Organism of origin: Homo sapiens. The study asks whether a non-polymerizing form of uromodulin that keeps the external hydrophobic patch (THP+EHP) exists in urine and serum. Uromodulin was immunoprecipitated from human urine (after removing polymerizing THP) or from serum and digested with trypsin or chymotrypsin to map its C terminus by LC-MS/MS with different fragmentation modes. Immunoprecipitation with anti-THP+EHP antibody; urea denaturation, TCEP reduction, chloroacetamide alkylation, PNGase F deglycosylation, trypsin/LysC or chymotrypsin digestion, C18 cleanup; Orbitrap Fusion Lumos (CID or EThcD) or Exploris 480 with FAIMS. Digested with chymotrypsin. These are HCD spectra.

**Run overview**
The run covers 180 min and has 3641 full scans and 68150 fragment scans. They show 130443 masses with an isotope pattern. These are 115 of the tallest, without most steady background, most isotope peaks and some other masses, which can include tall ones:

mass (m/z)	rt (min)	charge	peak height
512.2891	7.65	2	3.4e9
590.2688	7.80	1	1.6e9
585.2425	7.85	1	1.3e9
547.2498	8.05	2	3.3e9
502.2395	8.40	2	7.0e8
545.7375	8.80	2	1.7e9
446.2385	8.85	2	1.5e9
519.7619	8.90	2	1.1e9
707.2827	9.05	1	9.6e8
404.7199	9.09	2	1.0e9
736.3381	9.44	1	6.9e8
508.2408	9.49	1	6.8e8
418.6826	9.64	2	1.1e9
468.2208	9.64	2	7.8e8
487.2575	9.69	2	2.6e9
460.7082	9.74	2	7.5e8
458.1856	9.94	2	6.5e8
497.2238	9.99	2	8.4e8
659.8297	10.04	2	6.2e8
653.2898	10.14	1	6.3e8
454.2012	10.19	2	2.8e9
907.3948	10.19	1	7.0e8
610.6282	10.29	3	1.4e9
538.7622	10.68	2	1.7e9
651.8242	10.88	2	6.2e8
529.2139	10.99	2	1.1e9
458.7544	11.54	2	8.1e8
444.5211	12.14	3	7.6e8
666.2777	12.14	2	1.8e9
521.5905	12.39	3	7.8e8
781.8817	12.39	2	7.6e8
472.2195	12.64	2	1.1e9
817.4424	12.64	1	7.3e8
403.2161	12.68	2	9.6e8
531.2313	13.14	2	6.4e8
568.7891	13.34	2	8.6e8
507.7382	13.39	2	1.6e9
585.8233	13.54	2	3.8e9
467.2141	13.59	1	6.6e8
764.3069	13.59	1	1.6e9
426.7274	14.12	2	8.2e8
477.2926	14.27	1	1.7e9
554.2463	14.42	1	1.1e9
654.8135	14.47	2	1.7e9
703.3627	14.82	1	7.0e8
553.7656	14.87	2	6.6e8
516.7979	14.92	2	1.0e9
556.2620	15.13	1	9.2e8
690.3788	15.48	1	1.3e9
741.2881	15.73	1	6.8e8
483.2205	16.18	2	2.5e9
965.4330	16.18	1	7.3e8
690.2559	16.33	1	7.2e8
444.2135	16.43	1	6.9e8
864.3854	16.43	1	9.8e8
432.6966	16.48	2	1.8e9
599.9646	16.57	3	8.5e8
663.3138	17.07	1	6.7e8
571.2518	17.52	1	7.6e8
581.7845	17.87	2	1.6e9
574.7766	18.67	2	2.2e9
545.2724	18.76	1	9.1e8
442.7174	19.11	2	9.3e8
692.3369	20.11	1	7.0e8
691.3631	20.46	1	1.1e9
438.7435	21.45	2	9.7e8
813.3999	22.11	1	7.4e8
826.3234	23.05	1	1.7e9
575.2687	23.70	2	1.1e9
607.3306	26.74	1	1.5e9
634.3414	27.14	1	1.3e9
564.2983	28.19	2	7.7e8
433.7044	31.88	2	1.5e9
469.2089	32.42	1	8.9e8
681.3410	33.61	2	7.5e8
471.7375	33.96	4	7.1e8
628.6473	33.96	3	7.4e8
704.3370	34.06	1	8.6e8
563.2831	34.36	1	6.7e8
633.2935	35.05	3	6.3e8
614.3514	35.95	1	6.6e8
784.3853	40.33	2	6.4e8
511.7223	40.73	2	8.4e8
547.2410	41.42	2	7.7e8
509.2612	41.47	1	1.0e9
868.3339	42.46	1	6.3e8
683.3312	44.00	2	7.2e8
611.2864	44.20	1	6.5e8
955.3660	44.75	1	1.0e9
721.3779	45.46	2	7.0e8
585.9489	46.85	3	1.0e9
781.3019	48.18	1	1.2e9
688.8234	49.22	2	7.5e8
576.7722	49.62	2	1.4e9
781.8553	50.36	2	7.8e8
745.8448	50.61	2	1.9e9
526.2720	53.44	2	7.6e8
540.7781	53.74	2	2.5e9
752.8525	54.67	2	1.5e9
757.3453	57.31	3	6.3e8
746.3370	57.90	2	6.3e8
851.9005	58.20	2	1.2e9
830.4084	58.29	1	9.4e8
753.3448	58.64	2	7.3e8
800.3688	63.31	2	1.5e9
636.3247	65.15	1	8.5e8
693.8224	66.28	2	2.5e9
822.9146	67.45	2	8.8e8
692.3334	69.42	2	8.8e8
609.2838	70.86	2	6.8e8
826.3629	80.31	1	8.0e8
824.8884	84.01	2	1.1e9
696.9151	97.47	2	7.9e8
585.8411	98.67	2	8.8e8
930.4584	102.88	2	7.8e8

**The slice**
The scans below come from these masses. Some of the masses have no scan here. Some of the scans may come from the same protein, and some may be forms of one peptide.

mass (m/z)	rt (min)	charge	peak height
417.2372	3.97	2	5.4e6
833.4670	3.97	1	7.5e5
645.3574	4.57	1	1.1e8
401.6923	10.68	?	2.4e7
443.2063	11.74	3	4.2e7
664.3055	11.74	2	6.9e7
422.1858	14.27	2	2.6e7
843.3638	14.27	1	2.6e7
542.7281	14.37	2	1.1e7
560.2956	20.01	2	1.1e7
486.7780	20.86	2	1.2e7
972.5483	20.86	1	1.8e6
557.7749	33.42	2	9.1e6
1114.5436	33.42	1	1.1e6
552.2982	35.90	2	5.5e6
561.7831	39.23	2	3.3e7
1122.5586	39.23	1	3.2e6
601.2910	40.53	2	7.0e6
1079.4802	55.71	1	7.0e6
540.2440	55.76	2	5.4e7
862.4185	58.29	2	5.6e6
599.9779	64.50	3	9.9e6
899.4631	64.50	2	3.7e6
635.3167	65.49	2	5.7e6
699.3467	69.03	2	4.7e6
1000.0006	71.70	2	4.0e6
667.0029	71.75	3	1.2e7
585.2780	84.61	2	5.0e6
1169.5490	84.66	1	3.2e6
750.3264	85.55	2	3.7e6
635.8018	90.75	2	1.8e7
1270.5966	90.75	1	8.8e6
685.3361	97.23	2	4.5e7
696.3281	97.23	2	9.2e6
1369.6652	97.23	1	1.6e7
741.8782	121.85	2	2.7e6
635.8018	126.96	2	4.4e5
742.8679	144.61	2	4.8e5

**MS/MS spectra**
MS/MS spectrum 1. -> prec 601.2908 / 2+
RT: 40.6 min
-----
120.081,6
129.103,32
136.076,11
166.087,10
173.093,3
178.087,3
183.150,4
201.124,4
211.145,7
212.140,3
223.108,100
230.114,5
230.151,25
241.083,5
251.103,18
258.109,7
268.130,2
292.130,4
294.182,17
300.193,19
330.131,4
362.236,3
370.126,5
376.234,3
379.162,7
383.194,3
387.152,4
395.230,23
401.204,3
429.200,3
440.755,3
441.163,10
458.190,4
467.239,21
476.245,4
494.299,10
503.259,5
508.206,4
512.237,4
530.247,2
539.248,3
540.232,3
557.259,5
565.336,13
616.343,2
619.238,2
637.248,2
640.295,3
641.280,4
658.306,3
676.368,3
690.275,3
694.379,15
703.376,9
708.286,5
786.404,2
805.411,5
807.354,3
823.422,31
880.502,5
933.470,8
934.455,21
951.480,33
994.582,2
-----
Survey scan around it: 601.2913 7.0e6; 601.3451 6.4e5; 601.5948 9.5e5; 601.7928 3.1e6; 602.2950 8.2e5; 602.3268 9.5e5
Candidate: SYQEEAVTKF (prob. 99%)
Source protein: Tripeptidyl-peptidase 1 (TPP1, O14773)
Marked peaks: a2 223.108; y8 951.480; y7 823.422; int TK 230.151; y3 395.230; y8-H2O++ 467.239; y8-NH3 934.455; b2 251.103; y2 294.182; y6 694.379; y5 565.336; imm(Y) 136.076; y1 166.087; y4 494.299; y8-H2O 933.470; b3 379.162; int QE 258.109; imm(F) 120.081; b6 708.286; int QE-CO 230.114; y7-H2O 805.411; int QEEA 458.190; int YQ 292.130; int QEE 387.152; int VT 201.124; int EEA 330.131; b4 508.206; y8++ 476.245; b6-H2O 690.275; int TK-H2O 212.140; y6-H2O 676.368; int EAVT 401.204; int EEAV 429.200; b7 807.354; b5-H2O 619.238; b5 637.248

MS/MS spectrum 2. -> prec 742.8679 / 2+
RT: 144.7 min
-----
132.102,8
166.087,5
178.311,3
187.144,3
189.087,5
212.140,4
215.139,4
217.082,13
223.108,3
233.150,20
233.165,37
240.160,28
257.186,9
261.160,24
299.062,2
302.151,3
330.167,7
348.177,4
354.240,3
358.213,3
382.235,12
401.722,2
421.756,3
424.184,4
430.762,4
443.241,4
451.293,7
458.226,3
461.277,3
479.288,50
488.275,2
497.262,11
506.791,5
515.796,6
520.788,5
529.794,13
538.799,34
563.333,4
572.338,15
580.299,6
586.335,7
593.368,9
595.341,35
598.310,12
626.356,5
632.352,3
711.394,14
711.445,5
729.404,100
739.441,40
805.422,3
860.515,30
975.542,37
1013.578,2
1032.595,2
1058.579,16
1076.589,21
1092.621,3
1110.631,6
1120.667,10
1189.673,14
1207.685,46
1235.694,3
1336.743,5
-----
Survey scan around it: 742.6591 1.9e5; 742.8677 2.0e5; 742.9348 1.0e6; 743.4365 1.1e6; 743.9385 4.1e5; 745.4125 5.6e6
Candidate: ITNEIVDYISGGGF (prob. 90%)
Source protein: Tripeptidyl-peptidase 1 (TPP1, O14773)
Marked peaks: y1 166.087; y5 424.184; b2 215.139; b4 458.226; y2 223.108; a2 187.144

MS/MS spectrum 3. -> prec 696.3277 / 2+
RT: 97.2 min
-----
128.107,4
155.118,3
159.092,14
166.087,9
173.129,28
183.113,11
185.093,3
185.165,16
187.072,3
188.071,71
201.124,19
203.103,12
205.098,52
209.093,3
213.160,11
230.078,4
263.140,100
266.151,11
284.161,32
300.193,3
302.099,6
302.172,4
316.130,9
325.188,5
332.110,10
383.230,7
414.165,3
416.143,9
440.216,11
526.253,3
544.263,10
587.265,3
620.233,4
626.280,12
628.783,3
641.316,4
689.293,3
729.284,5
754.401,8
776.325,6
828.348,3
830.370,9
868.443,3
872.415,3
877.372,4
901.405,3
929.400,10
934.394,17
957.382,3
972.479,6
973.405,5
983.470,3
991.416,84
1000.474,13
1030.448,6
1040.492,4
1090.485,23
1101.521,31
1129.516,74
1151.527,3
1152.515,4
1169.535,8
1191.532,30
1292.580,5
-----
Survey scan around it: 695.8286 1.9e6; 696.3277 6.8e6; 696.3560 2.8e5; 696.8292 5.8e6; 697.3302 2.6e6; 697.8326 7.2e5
Candidate: VTTVGGTSFQEPF, carrying a sodium ion in place of a proton (+21.982 Da) at an undetermined site (prob. 90%)
Source protein: Tripeptidyl-peptidase 1 (TPP1, O14773)
Marked peaks: y2 263.140; y9 991.416; b11 1129.516; b3-H2O 284.161; a11 1101.521; y11 1191.532; a2 173.129; y10 1090.485; b2 201.124; y8 934.394; int TT 203.103; b2-H2O 183.113; y1 166.087; b4-H2O 383.230; y6 776.325; y12 1292.580; y9-H2O 973.405; b3 302.172; y7 877.372; y3 414.165; y5 689.293; int TT-H2O 185.093

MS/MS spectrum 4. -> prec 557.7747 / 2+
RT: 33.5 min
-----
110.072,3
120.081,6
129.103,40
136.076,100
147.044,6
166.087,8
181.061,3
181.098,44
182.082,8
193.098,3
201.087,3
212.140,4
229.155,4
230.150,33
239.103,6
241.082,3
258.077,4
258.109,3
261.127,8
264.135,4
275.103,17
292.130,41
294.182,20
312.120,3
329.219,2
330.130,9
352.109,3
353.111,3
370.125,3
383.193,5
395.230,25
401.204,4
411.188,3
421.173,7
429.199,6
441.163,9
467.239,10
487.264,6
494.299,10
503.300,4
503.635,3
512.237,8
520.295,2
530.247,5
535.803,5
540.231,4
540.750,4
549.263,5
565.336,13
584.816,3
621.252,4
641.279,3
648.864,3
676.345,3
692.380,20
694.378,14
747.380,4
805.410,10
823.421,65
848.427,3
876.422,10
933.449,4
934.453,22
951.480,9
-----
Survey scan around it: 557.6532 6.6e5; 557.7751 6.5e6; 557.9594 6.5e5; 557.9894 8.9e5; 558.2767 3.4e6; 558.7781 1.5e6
Relative to scan 1, the neutral mass is about 87.03 Da lighter. The peaks in common include that scan's y1, y2, y3, y4, y5, y6, y7 and y8. Moved by the same mass: scan 1's b3 to 292.130 (b2 here), b4 to 421.173 (b3 here), b6 to 621.252 (b5 here).
Candidate: YQEEAVTKF (prob. 99%)
Source protein: Tripeptidyl-peptidase 1 (TPP1, O14773)
Marked peaks: imm(Y) 136.076; y7 823.421; b2 292.130; int TK 230.150; y3 395.230; y8-NH3 934.453; y2 294.182; b2-NH3 275.103; y6 694.378; y5 565.336; y7-H2O 805.410; y8-H2O++ 467.239; y4 494.299; int EEA 330.130; y8 951.480; y1 166.087; b3 421.173; imm(F) 120.081; int EEAV 429.199; parent-NH3++ 549.263; int TK-H2O 212.140; int EAVT 401.204; b5 621.252; a2 264.135; int EEA-H2O 312.120; int QE 258.109; int EA 201.087; int VTK 329.219

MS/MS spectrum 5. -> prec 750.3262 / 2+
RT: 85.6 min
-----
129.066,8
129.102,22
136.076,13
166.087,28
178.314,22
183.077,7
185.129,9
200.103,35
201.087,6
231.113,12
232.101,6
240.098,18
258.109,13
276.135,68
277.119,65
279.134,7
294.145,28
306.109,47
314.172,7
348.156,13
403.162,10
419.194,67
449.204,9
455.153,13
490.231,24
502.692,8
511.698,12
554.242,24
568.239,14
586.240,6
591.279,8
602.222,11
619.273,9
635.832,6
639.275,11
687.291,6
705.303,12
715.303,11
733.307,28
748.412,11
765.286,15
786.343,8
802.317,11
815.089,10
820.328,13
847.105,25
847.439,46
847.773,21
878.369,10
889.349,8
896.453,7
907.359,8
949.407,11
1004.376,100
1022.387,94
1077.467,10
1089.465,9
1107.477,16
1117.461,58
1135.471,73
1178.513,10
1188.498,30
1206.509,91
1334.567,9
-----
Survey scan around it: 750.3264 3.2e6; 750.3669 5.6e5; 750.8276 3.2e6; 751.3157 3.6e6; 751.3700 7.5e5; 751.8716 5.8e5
Candidate: EQYFHDSDLAQF (prob. 99%)
Source protein: Tripeptidyl-peptidase 1 (TPP1, O14773)
Marked peaks: b8-H2O 1004.376; b8 1022.387; b10 1206.509; b9 1135.471; y2-H2O 276.135; y2-NH3 277.119; b9-H2O 1117.461; int AQ 200.103; b10-H2O 1188.498; y2 294.145; y1 166.087; b2-H2O 240.098; a9 1107.477; b4 568.239; b6 820.328; b2 258.109; imm(Y) 136.076; int HDSD 455.153; y3-NH3 348.156; b8++ 511.698; b5 705.303; b6-H2O 802.317; a10 1178.513; b3-H2O 403.162; b11 1334.567; int LA 185.129; b7-H2O 889.349; b7 907.359; b8-H2O++ 502.692; b5-H2O 687.291

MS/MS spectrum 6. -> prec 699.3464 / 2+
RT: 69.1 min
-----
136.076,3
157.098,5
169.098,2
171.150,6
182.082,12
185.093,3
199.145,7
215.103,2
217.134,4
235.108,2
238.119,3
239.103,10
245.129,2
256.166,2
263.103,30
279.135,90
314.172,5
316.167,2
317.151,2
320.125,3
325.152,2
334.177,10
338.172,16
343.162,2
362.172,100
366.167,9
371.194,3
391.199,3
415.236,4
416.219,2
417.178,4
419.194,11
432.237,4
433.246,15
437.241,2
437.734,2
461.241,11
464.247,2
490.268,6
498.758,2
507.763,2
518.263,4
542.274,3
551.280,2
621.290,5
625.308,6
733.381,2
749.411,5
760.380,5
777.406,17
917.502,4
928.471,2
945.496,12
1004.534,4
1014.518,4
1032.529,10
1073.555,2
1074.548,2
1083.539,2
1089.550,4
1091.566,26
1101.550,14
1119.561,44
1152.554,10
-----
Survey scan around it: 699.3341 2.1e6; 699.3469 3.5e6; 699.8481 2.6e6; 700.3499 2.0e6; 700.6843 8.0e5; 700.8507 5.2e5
Candidate: QFRPTFPASSPY (prob. 99%)
Source protein: Tripeptidyl-peptidase 1 (TPP1, O14773)
Marked peaks: y2 279.135; b10 1119.561; a10 1091.566; b6 777.406; b10-H2O 1101.550; y1 182.082; b8 945.496; b9 1032.529; y3 366.167; y6 621.290; int SP-CO 157.098; b6-NH3 760.380; a6 749.411; a9 1004.534; a8 917.502; int FP-CO 217.134; b9-H2O 1014.518; b3 432.237; int SP 185.093; imm(Y) 136.076; b8-H2O++ 464.247; int FP 245.129; b7++ 437.734; int PASS 343.162; b9-H2O++ 507.763; int PA 169.098; b10-H2O++ 551.280; int FPA 316.167; b8-NH3 928.471

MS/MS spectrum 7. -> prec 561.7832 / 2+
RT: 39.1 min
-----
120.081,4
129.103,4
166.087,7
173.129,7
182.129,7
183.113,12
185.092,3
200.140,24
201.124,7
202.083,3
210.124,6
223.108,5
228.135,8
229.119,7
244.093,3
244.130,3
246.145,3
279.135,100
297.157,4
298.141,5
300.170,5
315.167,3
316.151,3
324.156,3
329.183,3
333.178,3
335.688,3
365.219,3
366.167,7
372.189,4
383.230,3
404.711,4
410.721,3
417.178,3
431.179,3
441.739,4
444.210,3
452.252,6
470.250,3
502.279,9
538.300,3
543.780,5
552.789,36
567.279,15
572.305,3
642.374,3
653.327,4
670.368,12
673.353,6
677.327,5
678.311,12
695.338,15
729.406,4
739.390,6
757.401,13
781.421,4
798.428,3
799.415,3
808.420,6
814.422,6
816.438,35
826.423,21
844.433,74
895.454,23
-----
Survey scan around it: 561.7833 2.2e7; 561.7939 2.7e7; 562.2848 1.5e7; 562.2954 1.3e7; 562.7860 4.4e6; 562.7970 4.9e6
Against scan 6, the neutral mass is about 275.13 Da lighter. The peaks in common include that scan's y2 and y3. Moved by the same mass, divided by the ion's charge: scan 6's b6 to 502.279 (b4 here), b7++ to 300.170 (b5++ here), b8 to 670.368 (b6 here), b9 to 757.401 (b7 here), b10 to 844.433 (b8 here).
Candidate: RPTFPASSPY (prob. 98%)
Source protein: Tripeptidyl-peptidase 1 (TPP1, O14773)
Marked peaks: y2 279.135; b8 844.433; a8 816.438; b8-H2O 826.423; b7 757.401; b6 670.368; b4 502.279; y3 366.167; b7-H2O 739.390; b5++ 300.170; imm(F) 120.081; a7 729.406; b6++ 335.688; int SP 185.092; a6 642.374
Looks chimeric with: QVSLQDKTGF (2+), giving y1 166.087; y2 223.108; b2 228.135; b3 315.167; y3 324.156; y4 452.252; y5 567.279; y6 695.338; y7 808.420; y8 895.454

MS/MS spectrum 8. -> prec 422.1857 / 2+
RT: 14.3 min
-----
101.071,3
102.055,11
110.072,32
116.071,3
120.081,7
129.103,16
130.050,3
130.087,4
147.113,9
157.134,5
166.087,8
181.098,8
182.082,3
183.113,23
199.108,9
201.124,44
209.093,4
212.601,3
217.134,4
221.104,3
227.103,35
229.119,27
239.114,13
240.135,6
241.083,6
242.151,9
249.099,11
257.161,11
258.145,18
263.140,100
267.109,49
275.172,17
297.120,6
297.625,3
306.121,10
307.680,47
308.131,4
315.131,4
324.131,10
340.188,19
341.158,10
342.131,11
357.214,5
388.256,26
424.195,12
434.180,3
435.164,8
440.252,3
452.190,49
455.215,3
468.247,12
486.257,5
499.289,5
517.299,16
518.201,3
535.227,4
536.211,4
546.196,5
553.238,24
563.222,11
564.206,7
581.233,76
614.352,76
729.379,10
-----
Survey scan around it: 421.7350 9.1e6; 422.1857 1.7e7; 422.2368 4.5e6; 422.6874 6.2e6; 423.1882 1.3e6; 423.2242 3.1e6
Candidate: HEGQEPF (prob. 99%)
Source protein: Tripeptidyl-peptidase 1 (TPP1, O14773)
Marked peaks: y2 263.140; b5 581.233; b4 452.190; b2 267.109; imm(H) 110.072; a5 553.238; a2 239.114; a4 424.195; imm(E) 102.055; b5-H2O 563.222; b2-H2O 249.099; b3-H2O 306.121; b3 324.131; y1 166.087; b4-NH3 435.164; imm(F) 120.081; b5-NH3 564.206; int EGQ-H2O 297.120; int EGQ 315.131; imm(Q) 101.071; b4-H2O 434.180

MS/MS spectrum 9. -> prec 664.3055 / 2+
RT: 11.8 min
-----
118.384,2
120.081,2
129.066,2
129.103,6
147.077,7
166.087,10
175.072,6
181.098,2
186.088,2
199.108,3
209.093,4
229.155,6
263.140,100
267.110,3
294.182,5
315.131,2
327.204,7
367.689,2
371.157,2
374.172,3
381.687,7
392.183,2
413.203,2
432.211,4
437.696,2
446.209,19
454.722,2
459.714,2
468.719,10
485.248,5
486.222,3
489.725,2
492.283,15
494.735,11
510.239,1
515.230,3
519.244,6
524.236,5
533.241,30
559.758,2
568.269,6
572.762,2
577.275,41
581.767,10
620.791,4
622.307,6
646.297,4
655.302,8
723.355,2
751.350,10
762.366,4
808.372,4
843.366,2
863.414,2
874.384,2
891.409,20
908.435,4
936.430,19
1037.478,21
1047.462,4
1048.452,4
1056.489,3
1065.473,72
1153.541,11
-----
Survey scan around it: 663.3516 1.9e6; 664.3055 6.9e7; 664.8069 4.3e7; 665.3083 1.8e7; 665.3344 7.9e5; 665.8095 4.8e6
Against scan 8, the neutral mass is about 484.24 Da heavier. The peaks in common include that scan's y1 and y2. Moved by the same mass: that scan's b2 to 751.350 (b7 here), b3 to 808.372 (b8 here), b4 to 936.430 (b9 here), b5 to 1065.473 (b10 here).
Candidate: SSPGRHEGQEPF (prob. 99%)
Source protein: Tripeptidyl-peptidase 1 (TPP1, O14773)
Marked peaks: y2 263.140; b10 1065.473; y10++ 577.275; b10++ 533.241; a10 1037.478; b9 936.430; y10 1153.541; b7 751.350; b9++ 468.719; y1 166.087; b11++ 581.767; parent-H2O++ 655.302; a2 147.077; b6 622.307; y10-H2O++ 568.269; b2 175.072; b5 485.248; b10-H2O++ 524.236; b8 808.372; b10-NH3 1048.452; a9 908.435; b10-H2O 1047.462; y11++ 620.791; y9 1056.489; int HE 267.110; y3-H2O 374.172; y3 392.183; b11-H2O++ 572.762; y7 843.366; imm(F) 120.081; int EGQ 315.131; b9-H2O++ 459.714; a7 723.355; int GQ 186.088

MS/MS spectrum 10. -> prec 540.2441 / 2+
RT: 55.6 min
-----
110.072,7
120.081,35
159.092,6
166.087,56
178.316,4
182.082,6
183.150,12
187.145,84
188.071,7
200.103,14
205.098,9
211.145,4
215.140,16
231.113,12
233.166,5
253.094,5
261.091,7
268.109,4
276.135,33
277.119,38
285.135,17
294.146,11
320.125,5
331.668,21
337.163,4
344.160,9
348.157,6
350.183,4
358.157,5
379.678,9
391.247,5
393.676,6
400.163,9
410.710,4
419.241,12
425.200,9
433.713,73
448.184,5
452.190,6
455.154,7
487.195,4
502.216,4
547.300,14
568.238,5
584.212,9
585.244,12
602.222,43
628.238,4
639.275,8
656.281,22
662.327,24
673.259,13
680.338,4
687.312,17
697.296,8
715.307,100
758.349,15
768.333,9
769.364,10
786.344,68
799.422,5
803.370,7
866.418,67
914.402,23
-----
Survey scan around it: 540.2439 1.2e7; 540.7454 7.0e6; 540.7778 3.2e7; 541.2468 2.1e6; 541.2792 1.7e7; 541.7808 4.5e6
Against scan 5, this peptide measures about 420.16 Da lighter. Shared peaks include that scan's y1 and y2. Shifted by that mass: that scan's b5 to 285.135 (b2 here), b6 to 400.163 (b3 here), b7 to 487.195 (b4 here), b8 to 602.222 (b5 here), b9 to 715.307 (b6 here).
Candidate: FHDSDLAQF (prob. 95%)
Source protein: Tripeptidyl-peptidase 1 (TPP1, O14773)
Marked peaks: b6 715.307; b7 786.344; y1 166.087; b5 602.222; y2-NH3 277.119; imm(F) 120.081; y2-H2O 276.135; b8 914.402; a6 687.312; b2 285.135; a7 758.349; int AQ 200.103; y2 294.146; b5-H2O 584.212; b7-H2O 768.333; b3 400.163; b6-H2O 697.296; int HDSD 455.154; imm(H) 110.072; b7++ 393.676; y3-NH3 348.157; b6++ 358.157; int HD 253.094; b4 487.195

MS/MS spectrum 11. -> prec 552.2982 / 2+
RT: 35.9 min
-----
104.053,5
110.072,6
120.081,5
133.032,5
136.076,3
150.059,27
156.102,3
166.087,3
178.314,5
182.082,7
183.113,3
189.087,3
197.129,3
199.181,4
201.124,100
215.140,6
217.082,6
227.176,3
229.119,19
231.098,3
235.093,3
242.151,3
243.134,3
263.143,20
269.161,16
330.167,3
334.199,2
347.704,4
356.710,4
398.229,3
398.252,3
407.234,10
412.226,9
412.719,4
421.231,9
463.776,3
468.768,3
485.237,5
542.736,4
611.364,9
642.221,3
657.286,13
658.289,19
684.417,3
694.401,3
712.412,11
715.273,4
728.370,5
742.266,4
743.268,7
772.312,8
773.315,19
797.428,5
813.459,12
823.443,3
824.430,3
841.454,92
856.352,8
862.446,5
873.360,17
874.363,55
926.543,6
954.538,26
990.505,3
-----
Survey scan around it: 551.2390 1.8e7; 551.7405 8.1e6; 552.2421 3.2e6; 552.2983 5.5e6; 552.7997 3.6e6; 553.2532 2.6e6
Candidate: IQRVNTELM (prob. 99%)
Source protein: Tripeptidyl-peptidase 1 (TPP1, O14773)
Marked peaks: b7 841.454; y1 150.059; b8 954.538; y2 263.143; a7 813.459; b6 712.412; b7++ 421.231; b7-H2O++ 412.226; b5 611.364; a8 926.543; imm(M) 104.053; y7 862.446; b6++ 356.710; b7-NH3++ 412.719; b6-H2O++ 347.704; b6-H2O 694.401; b3 398.252; b7-NH3 824.430; y8 990.505; b8-H2O++ 468.768; a6 684.417; b7-H2O 823.443; b2 242.151

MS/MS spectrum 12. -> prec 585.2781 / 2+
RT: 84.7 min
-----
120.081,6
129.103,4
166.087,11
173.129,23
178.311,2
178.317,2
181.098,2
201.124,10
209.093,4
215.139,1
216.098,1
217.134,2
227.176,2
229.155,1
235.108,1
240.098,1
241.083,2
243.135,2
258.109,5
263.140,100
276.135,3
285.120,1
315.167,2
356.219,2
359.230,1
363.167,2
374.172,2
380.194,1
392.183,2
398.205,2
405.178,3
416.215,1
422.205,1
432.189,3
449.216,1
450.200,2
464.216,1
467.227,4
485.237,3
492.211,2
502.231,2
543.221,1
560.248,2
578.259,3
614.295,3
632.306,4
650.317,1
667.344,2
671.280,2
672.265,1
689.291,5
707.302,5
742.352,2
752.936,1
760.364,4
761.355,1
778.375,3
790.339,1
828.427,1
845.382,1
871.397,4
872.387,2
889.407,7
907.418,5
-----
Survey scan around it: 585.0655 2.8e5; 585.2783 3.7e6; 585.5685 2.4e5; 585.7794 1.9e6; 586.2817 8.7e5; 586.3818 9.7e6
Compared with scan 3, this peptide measures about 222.10 Da lighter. Recurring here: that scan's y1 and y2. Moved by the same mass: scan 3's b11 to 907.418 (b9 here).
Candidate: TVGGTSFQEPF (prob. 99%)
Source protein: Tripeptidyl-peptidase 1 (TPP1, O14773)
Marked peaks: y2 263.140; a2 173.129; y1 166.087; b2 201.124; b9-H2O 889.407; imm(F) 120.081; int QE 258.109; b9 907.418; b7-H2O 632.306; b8-H2O 760.364; b6-H2O 485.237; int FQ 276.135; int FQE 405.178; b8 778.375; y3-H2O 374.172; int SFQ 363.167; int SFQE 492.211; b5-H2O 398.205; y3 392.183; y4-H2O 502.231; b4 315.167; b5 416.215; b8-NH3 761.355; int QE-H2O 240.098; int GGT 216.098; int SF 235.108; b7 650.317; int TSFQ 464.216

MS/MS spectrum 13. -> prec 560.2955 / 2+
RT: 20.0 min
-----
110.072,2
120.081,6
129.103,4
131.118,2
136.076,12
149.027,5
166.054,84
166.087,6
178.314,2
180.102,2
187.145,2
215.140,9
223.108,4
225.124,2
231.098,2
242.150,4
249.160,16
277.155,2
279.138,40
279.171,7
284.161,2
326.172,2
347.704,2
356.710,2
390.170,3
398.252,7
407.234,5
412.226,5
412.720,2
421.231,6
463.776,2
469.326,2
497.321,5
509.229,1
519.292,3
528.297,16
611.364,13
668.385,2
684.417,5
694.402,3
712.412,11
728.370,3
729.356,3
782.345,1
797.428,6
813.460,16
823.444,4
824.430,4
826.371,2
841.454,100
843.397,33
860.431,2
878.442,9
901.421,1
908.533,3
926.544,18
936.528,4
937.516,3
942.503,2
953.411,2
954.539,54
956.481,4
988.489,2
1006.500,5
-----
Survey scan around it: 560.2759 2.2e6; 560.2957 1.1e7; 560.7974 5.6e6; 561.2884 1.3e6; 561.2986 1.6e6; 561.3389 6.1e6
Compared with scan 11, this peptide measures about 15.99 Da heavier. The peaks in common include that scan's b2, b3, b5, b6, b6++, b7, b7++ and b8. Shifted by that mass: scan 11's y1 to 166.054, y2 to 279.138, y7 to 878.442, y8 to 1006.500.
Candidate: IQRVNTELM(ox) (prob. 99%)
Source protein: Tripeptidyl-peptidase 1 (TPP1, O14773)
Marked peaks: b7 841.454; y1 166.054; b8 954.539; y2 279.138; a8 926.544; a7 813.460; parent-CH4SO++ 528.297; b5 611.364; b6 712.412; y2-CH4SO 215.140; y7 878.442; b3 398.252; b7++ 421.231; b7-H2O++ 412.226; b4 497.321; a6 684.417; y8 1006.500; b8-H2O 936.528; b7-NH3 824.430; b7-H2O 823.444; b2 242.150; b6-H2O 694.402; b8-NH3 937.516; y3-H2O 390.170; a4 469.326; b6++ 356.710; int TE 231.098; b2-NH3 225.124; b6-H2O++ 347.704; y7-H2O 860.431; b7-NH3++ 412.720; y8-H2O 988.489; y8-CH4SO 942.503; y4 509.229

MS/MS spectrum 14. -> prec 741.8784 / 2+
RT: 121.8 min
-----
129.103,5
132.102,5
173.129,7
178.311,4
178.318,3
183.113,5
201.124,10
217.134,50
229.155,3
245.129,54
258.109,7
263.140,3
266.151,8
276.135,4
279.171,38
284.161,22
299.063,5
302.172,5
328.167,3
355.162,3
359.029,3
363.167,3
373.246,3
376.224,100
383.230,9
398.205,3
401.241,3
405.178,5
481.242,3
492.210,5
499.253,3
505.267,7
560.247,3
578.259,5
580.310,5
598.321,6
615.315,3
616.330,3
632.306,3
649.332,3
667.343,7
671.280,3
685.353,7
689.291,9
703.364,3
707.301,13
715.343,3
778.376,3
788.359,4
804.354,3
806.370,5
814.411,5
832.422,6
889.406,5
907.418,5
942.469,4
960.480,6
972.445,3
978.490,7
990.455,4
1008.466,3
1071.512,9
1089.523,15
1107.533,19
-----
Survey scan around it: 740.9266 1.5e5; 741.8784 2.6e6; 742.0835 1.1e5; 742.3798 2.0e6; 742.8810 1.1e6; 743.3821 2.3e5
Compared with scan 3, this peptide measures about 91.10 Da heavier. Shared peaks include that scan's b2 and b3. Moved by the same mass: that scan's y3 to 505.267 (y4 here).
Candidate: VTTVGGTSFQEPFL (prob. 99%)
Source protein: Tripeptidyl-peptidase 1 (TPP1, O14773)
Marked peaks: y3 376.224; int PF 245.129; int PF-CO 217.134; y2 279.171; b3-H2O 284.161; b11 1107.533; b11-H2O 1089.523; b2 201.124; b4-H2O 383.230; y4 505.267; int QE 258.109; a2 173.129; b10 978.490; b8-H2O 685.353; b7-H2O 598.321; b9-H2O 832.422; b10-H2O 960.480; b2-H2O 183.113; int SFQE 492.210; y1 132.102; b3 302.172; int FQE 405.178; int FQ 276.135; b4 401.241; a4 373.246; int QEP 355.162; int SFQ 363.167; y5-H2O 615.315; b8 703.364; b7 616.330; y9-NH3 1008.466

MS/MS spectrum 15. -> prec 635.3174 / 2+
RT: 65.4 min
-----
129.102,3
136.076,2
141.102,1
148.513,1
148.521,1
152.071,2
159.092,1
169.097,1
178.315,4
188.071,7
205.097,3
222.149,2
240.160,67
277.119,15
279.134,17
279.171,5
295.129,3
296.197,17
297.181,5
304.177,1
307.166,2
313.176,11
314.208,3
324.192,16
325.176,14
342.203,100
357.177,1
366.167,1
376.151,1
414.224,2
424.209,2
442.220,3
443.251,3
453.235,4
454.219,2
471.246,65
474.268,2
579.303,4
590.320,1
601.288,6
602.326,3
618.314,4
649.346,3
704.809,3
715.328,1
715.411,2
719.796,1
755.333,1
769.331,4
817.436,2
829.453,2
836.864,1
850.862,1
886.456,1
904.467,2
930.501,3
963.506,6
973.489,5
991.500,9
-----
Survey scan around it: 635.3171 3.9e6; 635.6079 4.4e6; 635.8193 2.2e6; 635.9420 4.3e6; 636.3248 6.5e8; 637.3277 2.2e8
Compared with scan 6, the neutral mass is about 128.06 Da lighter. Recurring here: scan 6's y2 and y3. Shifted by that mass: scan 6's b3 to 304.177 (b2 here), b6 to 649.346 (b5 here), b8 to 817.436 (b7 here), b9 to 904.467 (b8 here), b10 to 991.500 (b9 here).
Candidate: FRPTFPASSPY (prob. 90%)
Source protein: Tripeptidyl-peptidase 1 (TPP1, O14773)
Marked peaks: y2 279.134; b5++ 325.176; b9 991.500; a9 963.506; b9-H2O 973.489; b5 649.346; imm(Y) 136.076; b7 817.436; b8 904.467; y3 366.167; b8-H2O 886.456; b2 304.177

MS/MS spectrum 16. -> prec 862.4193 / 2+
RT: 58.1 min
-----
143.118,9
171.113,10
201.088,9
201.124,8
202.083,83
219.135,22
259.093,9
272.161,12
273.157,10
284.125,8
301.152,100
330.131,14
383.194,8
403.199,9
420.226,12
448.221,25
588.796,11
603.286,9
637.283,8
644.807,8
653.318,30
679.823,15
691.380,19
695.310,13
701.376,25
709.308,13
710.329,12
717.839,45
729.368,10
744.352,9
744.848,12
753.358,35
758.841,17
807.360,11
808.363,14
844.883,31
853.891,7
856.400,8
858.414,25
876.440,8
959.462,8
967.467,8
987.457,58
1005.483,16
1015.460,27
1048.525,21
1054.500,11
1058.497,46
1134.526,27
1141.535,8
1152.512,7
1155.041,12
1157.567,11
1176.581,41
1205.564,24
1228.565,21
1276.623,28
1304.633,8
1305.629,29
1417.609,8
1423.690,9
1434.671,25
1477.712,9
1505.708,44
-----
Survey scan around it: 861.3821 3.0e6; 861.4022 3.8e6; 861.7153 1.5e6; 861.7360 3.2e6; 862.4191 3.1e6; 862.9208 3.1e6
Candidate: SNVFPRPSYQEEAVT (prob. 99%)
Source protein: Tripeptidyl-peptidase 1 (TPP1, O14773)
Marked peaks: b3 301.152; b2 202.083; b12++ 717.839; b13 1505.708; b10 1176.581; b13++ 753.358; b11++ 653.318; b11 1305.629; y11 1276.623; b12 1434.671; b4 448.221; b6 701.376; y2 219.135; b9 1048.525; int EEA 330.131; b13-NH3++ 744.848; y3-H2O 272.161; a4 420.226; b10++ 588.796; a3 273.157; int PRPSYQ 729.368; int AV 171.113; y12 1423.690; b13-H2O++ 744.352; a13 1477.712; int EE 259.093; int AV-CO 143.118; int EA 201.088; y2-H2O 201.124; b3-NH3 284.125; b11-NH3++ 644.807

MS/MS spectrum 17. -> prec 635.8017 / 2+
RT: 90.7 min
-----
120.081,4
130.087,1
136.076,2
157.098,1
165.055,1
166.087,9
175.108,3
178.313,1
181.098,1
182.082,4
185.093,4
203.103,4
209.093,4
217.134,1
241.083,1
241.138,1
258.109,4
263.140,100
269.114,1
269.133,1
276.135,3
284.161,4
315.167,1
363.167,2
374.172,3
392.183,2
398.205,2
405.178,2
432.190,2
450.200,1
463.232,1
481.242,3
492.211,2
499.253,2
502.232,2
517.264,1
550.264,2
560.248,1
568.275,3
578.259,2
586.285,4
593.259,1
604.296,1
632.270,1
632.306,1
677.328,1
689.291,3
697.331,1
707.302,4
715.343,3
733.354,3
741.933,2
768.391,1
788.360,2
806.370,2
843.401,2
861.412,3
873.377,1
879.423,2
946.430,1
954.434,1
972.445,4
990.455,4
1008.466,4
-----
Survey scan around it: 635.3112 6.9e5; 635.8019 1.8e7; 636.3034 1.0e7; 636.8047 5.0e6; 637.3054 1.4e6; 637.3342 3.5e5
Against scan 12, the neutral mass is about 101.05 Da heavier. Shared peaks include scan 12's y1, y2 and y3. Moved by the same mass: that scan's b5 to 517.264 (b6 here), b8 to 879.423 (b9 here), b9 to 1008.466 (b10 here).
Candidate: TTVGGTSFQEPF (prob. 99%)
Source protein: Tripeptidyl-peptidase 1 (TPP1, O14773)
Marked peaks: y2 263.140; y1 166.087; imm(F) 120.081; int QE 258.109; b10-H2O 990.455; b3-H2O 284.161; b10 1008.466; b2-H2O 185.093; b2 203.103; b7-H2O 586.285; b8-H2O 733.354; b9-H2O 861.412; y3-H2O 374.172; a2 175.108; int FQ 276.135; int FQE 405.178; b6-H2O 499.253; y3 392.183; b9 879.423; int SFQE 492.211; int SFQ 363.167; b5-H2O 398.205; y4-H2O 502.232; b7 604.296; int TVGG 315.167; int VG 157.098; b6 517.264

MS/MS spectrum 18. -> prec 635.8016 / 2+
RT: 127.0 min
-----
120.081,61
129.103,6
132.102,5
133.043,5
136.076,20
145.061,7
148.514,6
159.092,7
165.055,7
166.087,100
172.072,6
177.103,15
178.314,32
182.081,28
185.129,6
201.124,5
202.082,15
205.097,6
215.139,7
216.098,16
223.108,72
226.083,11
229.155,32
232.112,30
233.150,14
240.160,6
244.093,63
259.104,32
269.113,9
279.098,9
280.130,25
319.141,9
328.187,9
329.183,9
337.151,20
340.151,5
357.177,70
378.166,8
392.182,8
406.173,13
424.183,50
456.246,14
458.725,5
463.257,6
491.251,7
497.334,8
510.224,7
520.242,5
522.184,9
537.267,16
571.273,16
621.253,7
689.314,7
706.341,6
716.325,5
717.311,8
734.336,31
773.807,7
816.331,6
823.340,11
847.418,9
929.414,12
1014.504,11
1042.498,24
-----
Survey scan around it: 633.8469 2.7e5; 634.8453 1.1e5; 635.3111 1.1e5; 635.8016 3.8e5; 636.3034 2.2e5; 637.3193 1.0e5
Relative to scan 2, this peptide measures about 214.13 Da lighter. Recurring here: that scan's y1, y2 and y5. Moved by the same mass: scan 2's b4 to 244.093 (b2 here).
Candidate: NEIVDYISGGGF (prob. 99%)
Source protein: Tripeptidyl-peptidase 1 (TPP1, O14773)
Marked peaks: y1 166.087; y2 223.108; b3 357.177; b2 244.093; imm(F) 120.081; y5 424.183; int SGGG 259.104; b6 734.336; y3 280.130; y4 337.151; imm(Y) 136.076; a2 216.098; y6 537.267; b5 571.273; int SGG 202.082; b4 456.246; y5-H2O 406.173; b2-H2O 226.083; int DY 279.098; a3 329.183; b7 847.418; y4-H2O 319.141; int IVD 328.187; b6-NH3 717.311; int DYI 392.182; int VDY 378.166; int SG 145.061; int IVDY 491.251; int GGG 172.072; y2-H2O 205.097; a6 706.341; int IS 201.124; b6-H2O 716.325; b3-NH3 340.151

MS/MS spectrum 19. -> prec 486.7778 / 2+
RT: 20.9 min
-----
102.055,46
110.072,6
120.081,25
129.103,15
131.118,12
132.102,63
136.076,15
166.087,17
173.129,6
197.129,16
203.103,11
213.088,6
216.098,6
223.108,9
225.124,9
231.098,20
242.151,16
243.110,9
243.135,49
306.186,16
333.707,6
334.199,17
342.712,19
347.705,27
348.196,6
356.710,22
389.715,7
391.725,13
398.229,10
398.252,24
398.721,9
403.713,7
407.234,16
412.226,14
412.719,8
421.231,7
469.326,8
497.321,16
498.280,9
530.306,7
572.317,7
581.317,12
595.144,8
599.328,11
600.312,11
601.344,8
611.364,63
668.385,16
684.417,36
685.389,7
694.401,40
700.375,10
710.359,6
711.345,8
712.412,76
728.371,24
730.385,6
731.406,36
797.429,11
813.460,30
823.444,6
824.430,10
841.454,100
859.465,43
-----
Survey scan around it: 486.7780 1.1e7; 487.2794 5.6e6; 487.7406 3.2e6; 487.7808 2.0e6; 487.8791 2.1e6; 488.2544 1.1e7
Relative to scan 11, this peptide measures about 131.04 Da lighter. The peaks in common include that scan's b2, b3, b5, b6, b6++, b7 and b7++. Shifted by that mass: that scan's y2 to 132.102 (y1 here), y7 to 731.406 (y6 here), y8 to 859.465 (y7 here).
Candidate: IQRVNTEL (prob. 95%)
Source protein: Tripeptidyl-peptidase 1 (TPP1, O14773)
Marked peaks: b7 841.454; b6 712.412; y1 132.102; b5 611.364; y2-H2O 243.135; imm(E) 102.055; y7 859.465; b6-H2O 694.401; y6 731.406; a6 684.417; a7 813.460; b6-H2O++ 347.705; b3 398.252; b6++ 356.710; int TE 231.098; b2 242.151; b4 497.321; b5++ 306.186; b7-H2O++ 412.226; int TE-CO 203.103; b7-NH3 824.430; b2-NH3 225.124; int QRVN 498.280; a4 469.326; b7-NH3++ 412.719; b7++ 421.231; b6-NH3++ 348.196; b7-H2O 823.444; int NT 216.098; int TE-H2O 213.088

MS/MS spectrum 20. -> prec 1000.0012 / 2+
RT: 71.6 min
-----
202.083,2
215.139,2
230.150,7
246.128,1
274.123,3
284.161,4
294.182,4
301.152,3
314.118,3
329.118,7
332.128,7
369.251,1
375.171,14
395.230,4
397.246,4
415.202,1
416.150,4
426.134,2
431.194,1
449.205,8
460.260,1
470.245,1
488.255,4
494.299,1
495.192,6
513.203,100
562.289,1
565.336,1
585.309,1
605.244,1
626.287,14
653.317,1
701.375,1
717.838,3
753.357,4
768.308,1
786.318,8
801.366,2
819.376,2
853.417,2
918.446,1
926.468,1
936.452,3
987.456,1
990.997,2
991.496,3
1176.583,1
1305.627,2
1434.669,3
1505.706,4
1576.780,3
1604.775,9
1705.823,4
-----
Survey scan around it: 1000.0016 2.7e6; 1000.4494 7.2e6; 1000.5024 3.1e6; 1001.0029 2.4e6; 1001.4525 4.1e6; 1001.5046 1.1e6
Relative to scan 16, the neutral mass is about 275.16 Da heavier. The peaks in common include that scan's b6, b10, b11, b11++, b12, b12++, b13 and b13++. Moved by the same mass: that scan's y2 to 494.299 (y4 here).
Candidate: SNVFPRPSYQEEAVTKF (prob. 99%)
Source protein: Tripeptidyl-peptidase 1 (TPP1, O14773)
Marked peaks: b14 1604.775; y3 395.230; b15 1705.823; b13 1505.706; y2 294.182; b13++ 753.357; b3 301.152; parent-NH3++ 991.496; a14 1576.780; b12 1434.669; b12++ 717.838; b11 1305.627; parent-H2O++ 990.997; b2 202.083; b15++ 853.417; y4 494.299; b10 1176.583; y5 565.336; b6 701.375; b4-NH3 431.194; b11++ 653.317

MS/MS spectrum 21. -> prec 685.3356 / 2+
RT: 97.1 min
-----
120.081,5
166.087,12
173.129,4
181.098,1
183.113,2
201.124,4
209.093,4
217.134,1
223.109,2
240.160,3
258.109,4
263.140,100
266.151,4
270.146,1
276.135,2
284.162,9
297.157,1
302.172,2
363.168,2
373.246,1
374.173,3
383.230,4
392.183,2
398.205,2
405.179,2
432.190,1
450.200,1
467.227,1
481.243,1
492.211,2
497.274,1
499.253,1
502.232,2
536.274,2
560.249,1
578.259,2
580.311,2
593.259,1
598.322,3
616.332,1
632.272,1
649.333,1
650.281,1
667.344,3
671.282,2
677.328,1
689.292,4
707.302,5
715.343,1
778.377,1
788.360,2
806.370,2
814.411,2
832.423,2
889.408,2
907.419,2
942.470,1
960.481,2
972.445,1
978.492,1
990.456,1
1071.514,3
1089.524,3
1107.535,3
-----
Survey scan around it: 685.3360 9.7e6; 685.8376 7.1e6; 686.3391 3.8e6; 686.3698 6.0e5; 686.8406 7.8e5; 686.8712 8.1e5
Relative to scan 3, this peptide measures about 21.98 Da lighter. The peaks in common include scan 3's b2, b3, y1 and y2. Shifted by that mass: scan 3's b11 to 1107.535, y3 to 392.183.
Candidate: VTTVGGTSFQEPF (prob. 99%)
Source protein: Tripeptidyl-peptidase 1 (TPP1, O14773)
Marked peaks: y2 263.140; y1 166.087; b3-H2O 284.162; imm(F) 120.081; int QE 258.109; b2 201.124; a2 173.129; b4-H2O 383.230; b11 1107.535; b11-H2O 1089.524; y3-H2O 374.173; b7-H2O 598.322; int SFQE 492.211; y3 392.183; int FQE 405.179; b9-H2O 832.423; int FQ 276.135; b2-H2O 183.113; b3 302.172; b10-H2O 960.481; int SFQ 363.168; y4-H2O 502.232; b10 978.492; y5-NH3 650.281; b6-H2O 497.274; b7 616.332

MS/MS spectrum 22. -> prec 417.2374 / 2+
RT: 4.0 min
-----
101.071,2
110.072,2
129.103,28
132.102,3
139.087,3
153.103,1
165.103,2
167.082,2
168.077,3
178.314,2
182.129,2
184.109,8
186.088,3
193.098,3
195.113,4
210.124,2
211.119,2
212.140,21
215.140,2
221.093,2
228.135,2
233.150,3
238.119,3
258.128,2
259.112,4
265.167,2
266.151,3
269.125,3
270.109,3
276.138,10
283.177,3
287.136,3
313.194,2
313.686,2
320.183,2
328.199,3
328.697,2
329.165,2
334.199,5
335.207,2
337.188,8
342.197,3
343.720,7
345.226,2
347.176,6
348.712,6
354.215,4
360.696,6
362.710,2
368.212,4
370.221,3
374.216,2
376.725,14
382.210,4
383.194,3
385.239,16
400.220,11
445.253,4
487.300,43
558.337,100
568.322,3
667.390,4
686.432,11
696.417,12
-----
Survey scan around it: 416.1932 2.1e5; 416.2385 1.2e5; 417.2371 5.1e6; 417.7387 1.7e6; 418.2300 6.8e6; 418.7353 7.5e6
Candidate: M(ox)KAAARGL (prob. 90%)
Source protein: Tripeptidyl-peptidase 1 (TPP1, O14773)
Marked peaks: y6 558.337; y5 487.300; b2-CH4SO 212.140; parent-CH4SO++ 385.239; y7 686.432; b2 276.138; y7++ 343.720; b3 347.176; b2-NH3 259.112; b4-CH4SO 354.215; b3-CH4SO 283.177; int AAAR 370.221; y1 132.102; y3-NH3 328.199; y3 345.226; y7-NH3++ 335.207; b2-H2O 258.128; b3-H2O 329.165

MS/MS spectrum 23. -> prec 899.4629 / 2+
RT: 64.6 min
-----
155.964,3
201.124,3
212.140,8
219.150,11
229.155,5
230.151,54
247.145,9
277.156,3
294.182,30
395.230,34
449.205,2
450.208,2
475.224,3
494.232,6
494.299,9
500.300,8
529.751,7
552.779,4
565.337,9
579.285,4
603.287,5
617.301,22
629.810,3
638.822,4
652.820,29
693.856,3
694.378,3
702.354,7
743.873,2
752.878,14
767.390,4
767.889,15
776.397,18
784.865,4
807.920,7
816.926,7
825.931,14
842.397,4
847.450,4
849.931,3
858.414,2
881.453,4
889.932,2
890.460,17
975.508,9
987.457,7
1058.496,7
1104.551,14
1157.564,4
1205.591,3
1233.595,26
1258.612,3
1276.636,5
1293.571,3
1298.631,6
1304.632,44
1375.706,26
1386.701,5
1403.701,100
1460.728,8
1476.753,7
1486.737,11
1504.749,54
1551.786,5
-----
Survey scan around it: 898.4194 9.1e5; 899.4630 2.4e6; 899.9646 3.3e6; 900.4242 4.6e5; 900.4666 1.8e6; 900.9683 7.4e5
Relative to scan 20, this peptide measures about 201.08 Da lighter. Shared peaks include scan 20's y2, y3, y4 and y5. Shifted by that mass, divided by the ion's charge: that scan's b6 to 500.300 (b4 here), b10 to 975.508 (b8 here), b11 to 1104.551 (b9 here), b11++ to 552.779 (b9++ here), b12 to 1233.595 (b10 here).
Candidate: VFPRPSYQEEAVTKF (prob. 99%)
Source protein: Tripeptidyl-peptidase 1 (TPP1, O14773)
Marked peaks: b12 1403.701; int TK 230.151; b13 1504.749; b11 1304.632; y3 395.230; y2 294.182; b11++ 652.820; a12 1375.706; b10 1233.595; b10++ 617.301; y13++ 776.397; parent-H2O++ 890.460; y13-NH3++ 767.889; b9 1104.551; b13++ 752.878; b13-H2O 1486.737; a2 219.150; b8 975.508; b2 247.145; y5 565.337; y4 494.299; b4 500.300; int TK-H2O 212.140; a13 1476.753; b14-H2O++ 807.920; b14++ 816.926; b12++ 702.354; y11 1298.631; a11 1276.636; y13 1551.786; b9++ 552.779; b7 847.450; y13-H2O++ 767.390; int VT 201.124; y6 694.378; y2-NH3 277.156; y14++ 849.931; b13-H2O++ 743.873

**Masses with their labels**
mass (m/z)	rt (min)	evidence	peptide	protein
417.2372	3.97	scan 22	M(ox)KAAARGL	TPP1
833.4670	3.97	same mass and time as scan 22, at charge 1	M(ox)KAAARGL	TPP1
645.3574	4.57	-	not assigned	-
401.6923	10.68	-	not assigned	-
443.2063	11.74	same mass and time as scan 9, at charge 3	SSPGRHEGQEPF	TPP1
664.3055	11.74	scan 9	SSPGRHEGQEPF	TPP1
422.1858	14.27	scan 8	HEGQEPF	TPP1
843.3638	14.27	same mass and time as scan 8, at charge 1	HEGQEPF	TPP1
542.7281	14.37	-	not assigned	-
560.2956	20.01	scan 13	IQRVNTELM(ox)	TPP1
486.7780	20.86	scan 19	IQRVNTEL	TPP1
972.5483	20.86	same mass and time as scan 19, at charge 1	IQRVNTEL	TPP1
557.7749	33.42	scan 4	YQEEAVTKF	TPP1
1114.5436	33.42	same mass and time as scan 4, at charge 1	YQEEAVTKF	TPP1
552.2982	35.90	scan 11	IQRVNTELM	TPP1
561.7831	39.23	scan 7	RPTFPASSPY	TPP1
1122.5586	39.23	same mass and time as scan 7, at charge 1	RPTFPASSPY	TPP1
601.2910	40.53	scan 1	SYQEEAVTKF	TPP1
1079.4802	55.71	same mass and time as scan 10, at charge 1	FHDSDLAQF	TPP1
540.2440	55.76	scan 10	FHDSDLAQF	TPP1
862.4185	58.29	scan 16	SNVFPRPSYQEEAVT	TPP1
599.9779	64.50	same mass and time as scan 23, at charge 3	VFPRPSYQEEAVTKF	TPP1
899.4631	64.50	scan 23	VFPRPSYQEEAVTKF	TPP1
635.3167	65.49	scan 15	FRPTFPASSPY	TPP1
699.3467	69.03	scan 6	QFRPTFPASSPY	TPP1
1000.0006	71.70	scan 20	SNVFPRPSYQEEAVTKF	TPP1
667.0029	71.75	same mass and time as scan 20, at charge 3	SNVFPRPSYQEEAVTKF	TPP1
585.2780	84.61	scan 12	TVGGTSFQEPF	TPP1
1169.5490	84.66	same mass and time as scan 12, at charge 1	TVGGTSFQEPF	TPP1
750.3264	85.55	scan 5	EQYFHDSDLAQF	TPP1
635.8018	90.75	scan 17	TTVGGTSFQEPF	TPP1
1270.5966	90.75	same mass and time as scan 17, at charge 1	TTVGGTSFQEPF	TPP1
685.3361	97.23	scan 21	VTTVGGTSFQEPF	TPP1
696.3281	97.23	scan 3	VTTVGGTSFQEPF with a sodium ion in place of a proton (+21.982 Da); the site is not settled	TPP1
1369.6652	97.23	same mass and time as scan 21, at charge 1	VTTVGGTSFQEPF	TPP1
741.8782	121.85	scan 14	VTTVGGTSFQEPFL	TPP1
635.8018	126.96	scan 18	NEIVDYISGGGF	TPP1
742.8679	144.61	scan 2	ITNEIVDYISGGGF	TPP1

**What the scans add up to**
- Scans 1, 2, 3, 4, 5, 6, 7, 8, 9, 10, 11, 12, 13, 14, 15, 16, 17, 18, 19, 20, 21, 22 and 23: 21 peptides of Tripeptidyl-peptidase 1 (TPP1, O14773). These scans cover residues 232-243, 293-304, 337-352 and 373-429 of its 563 residues.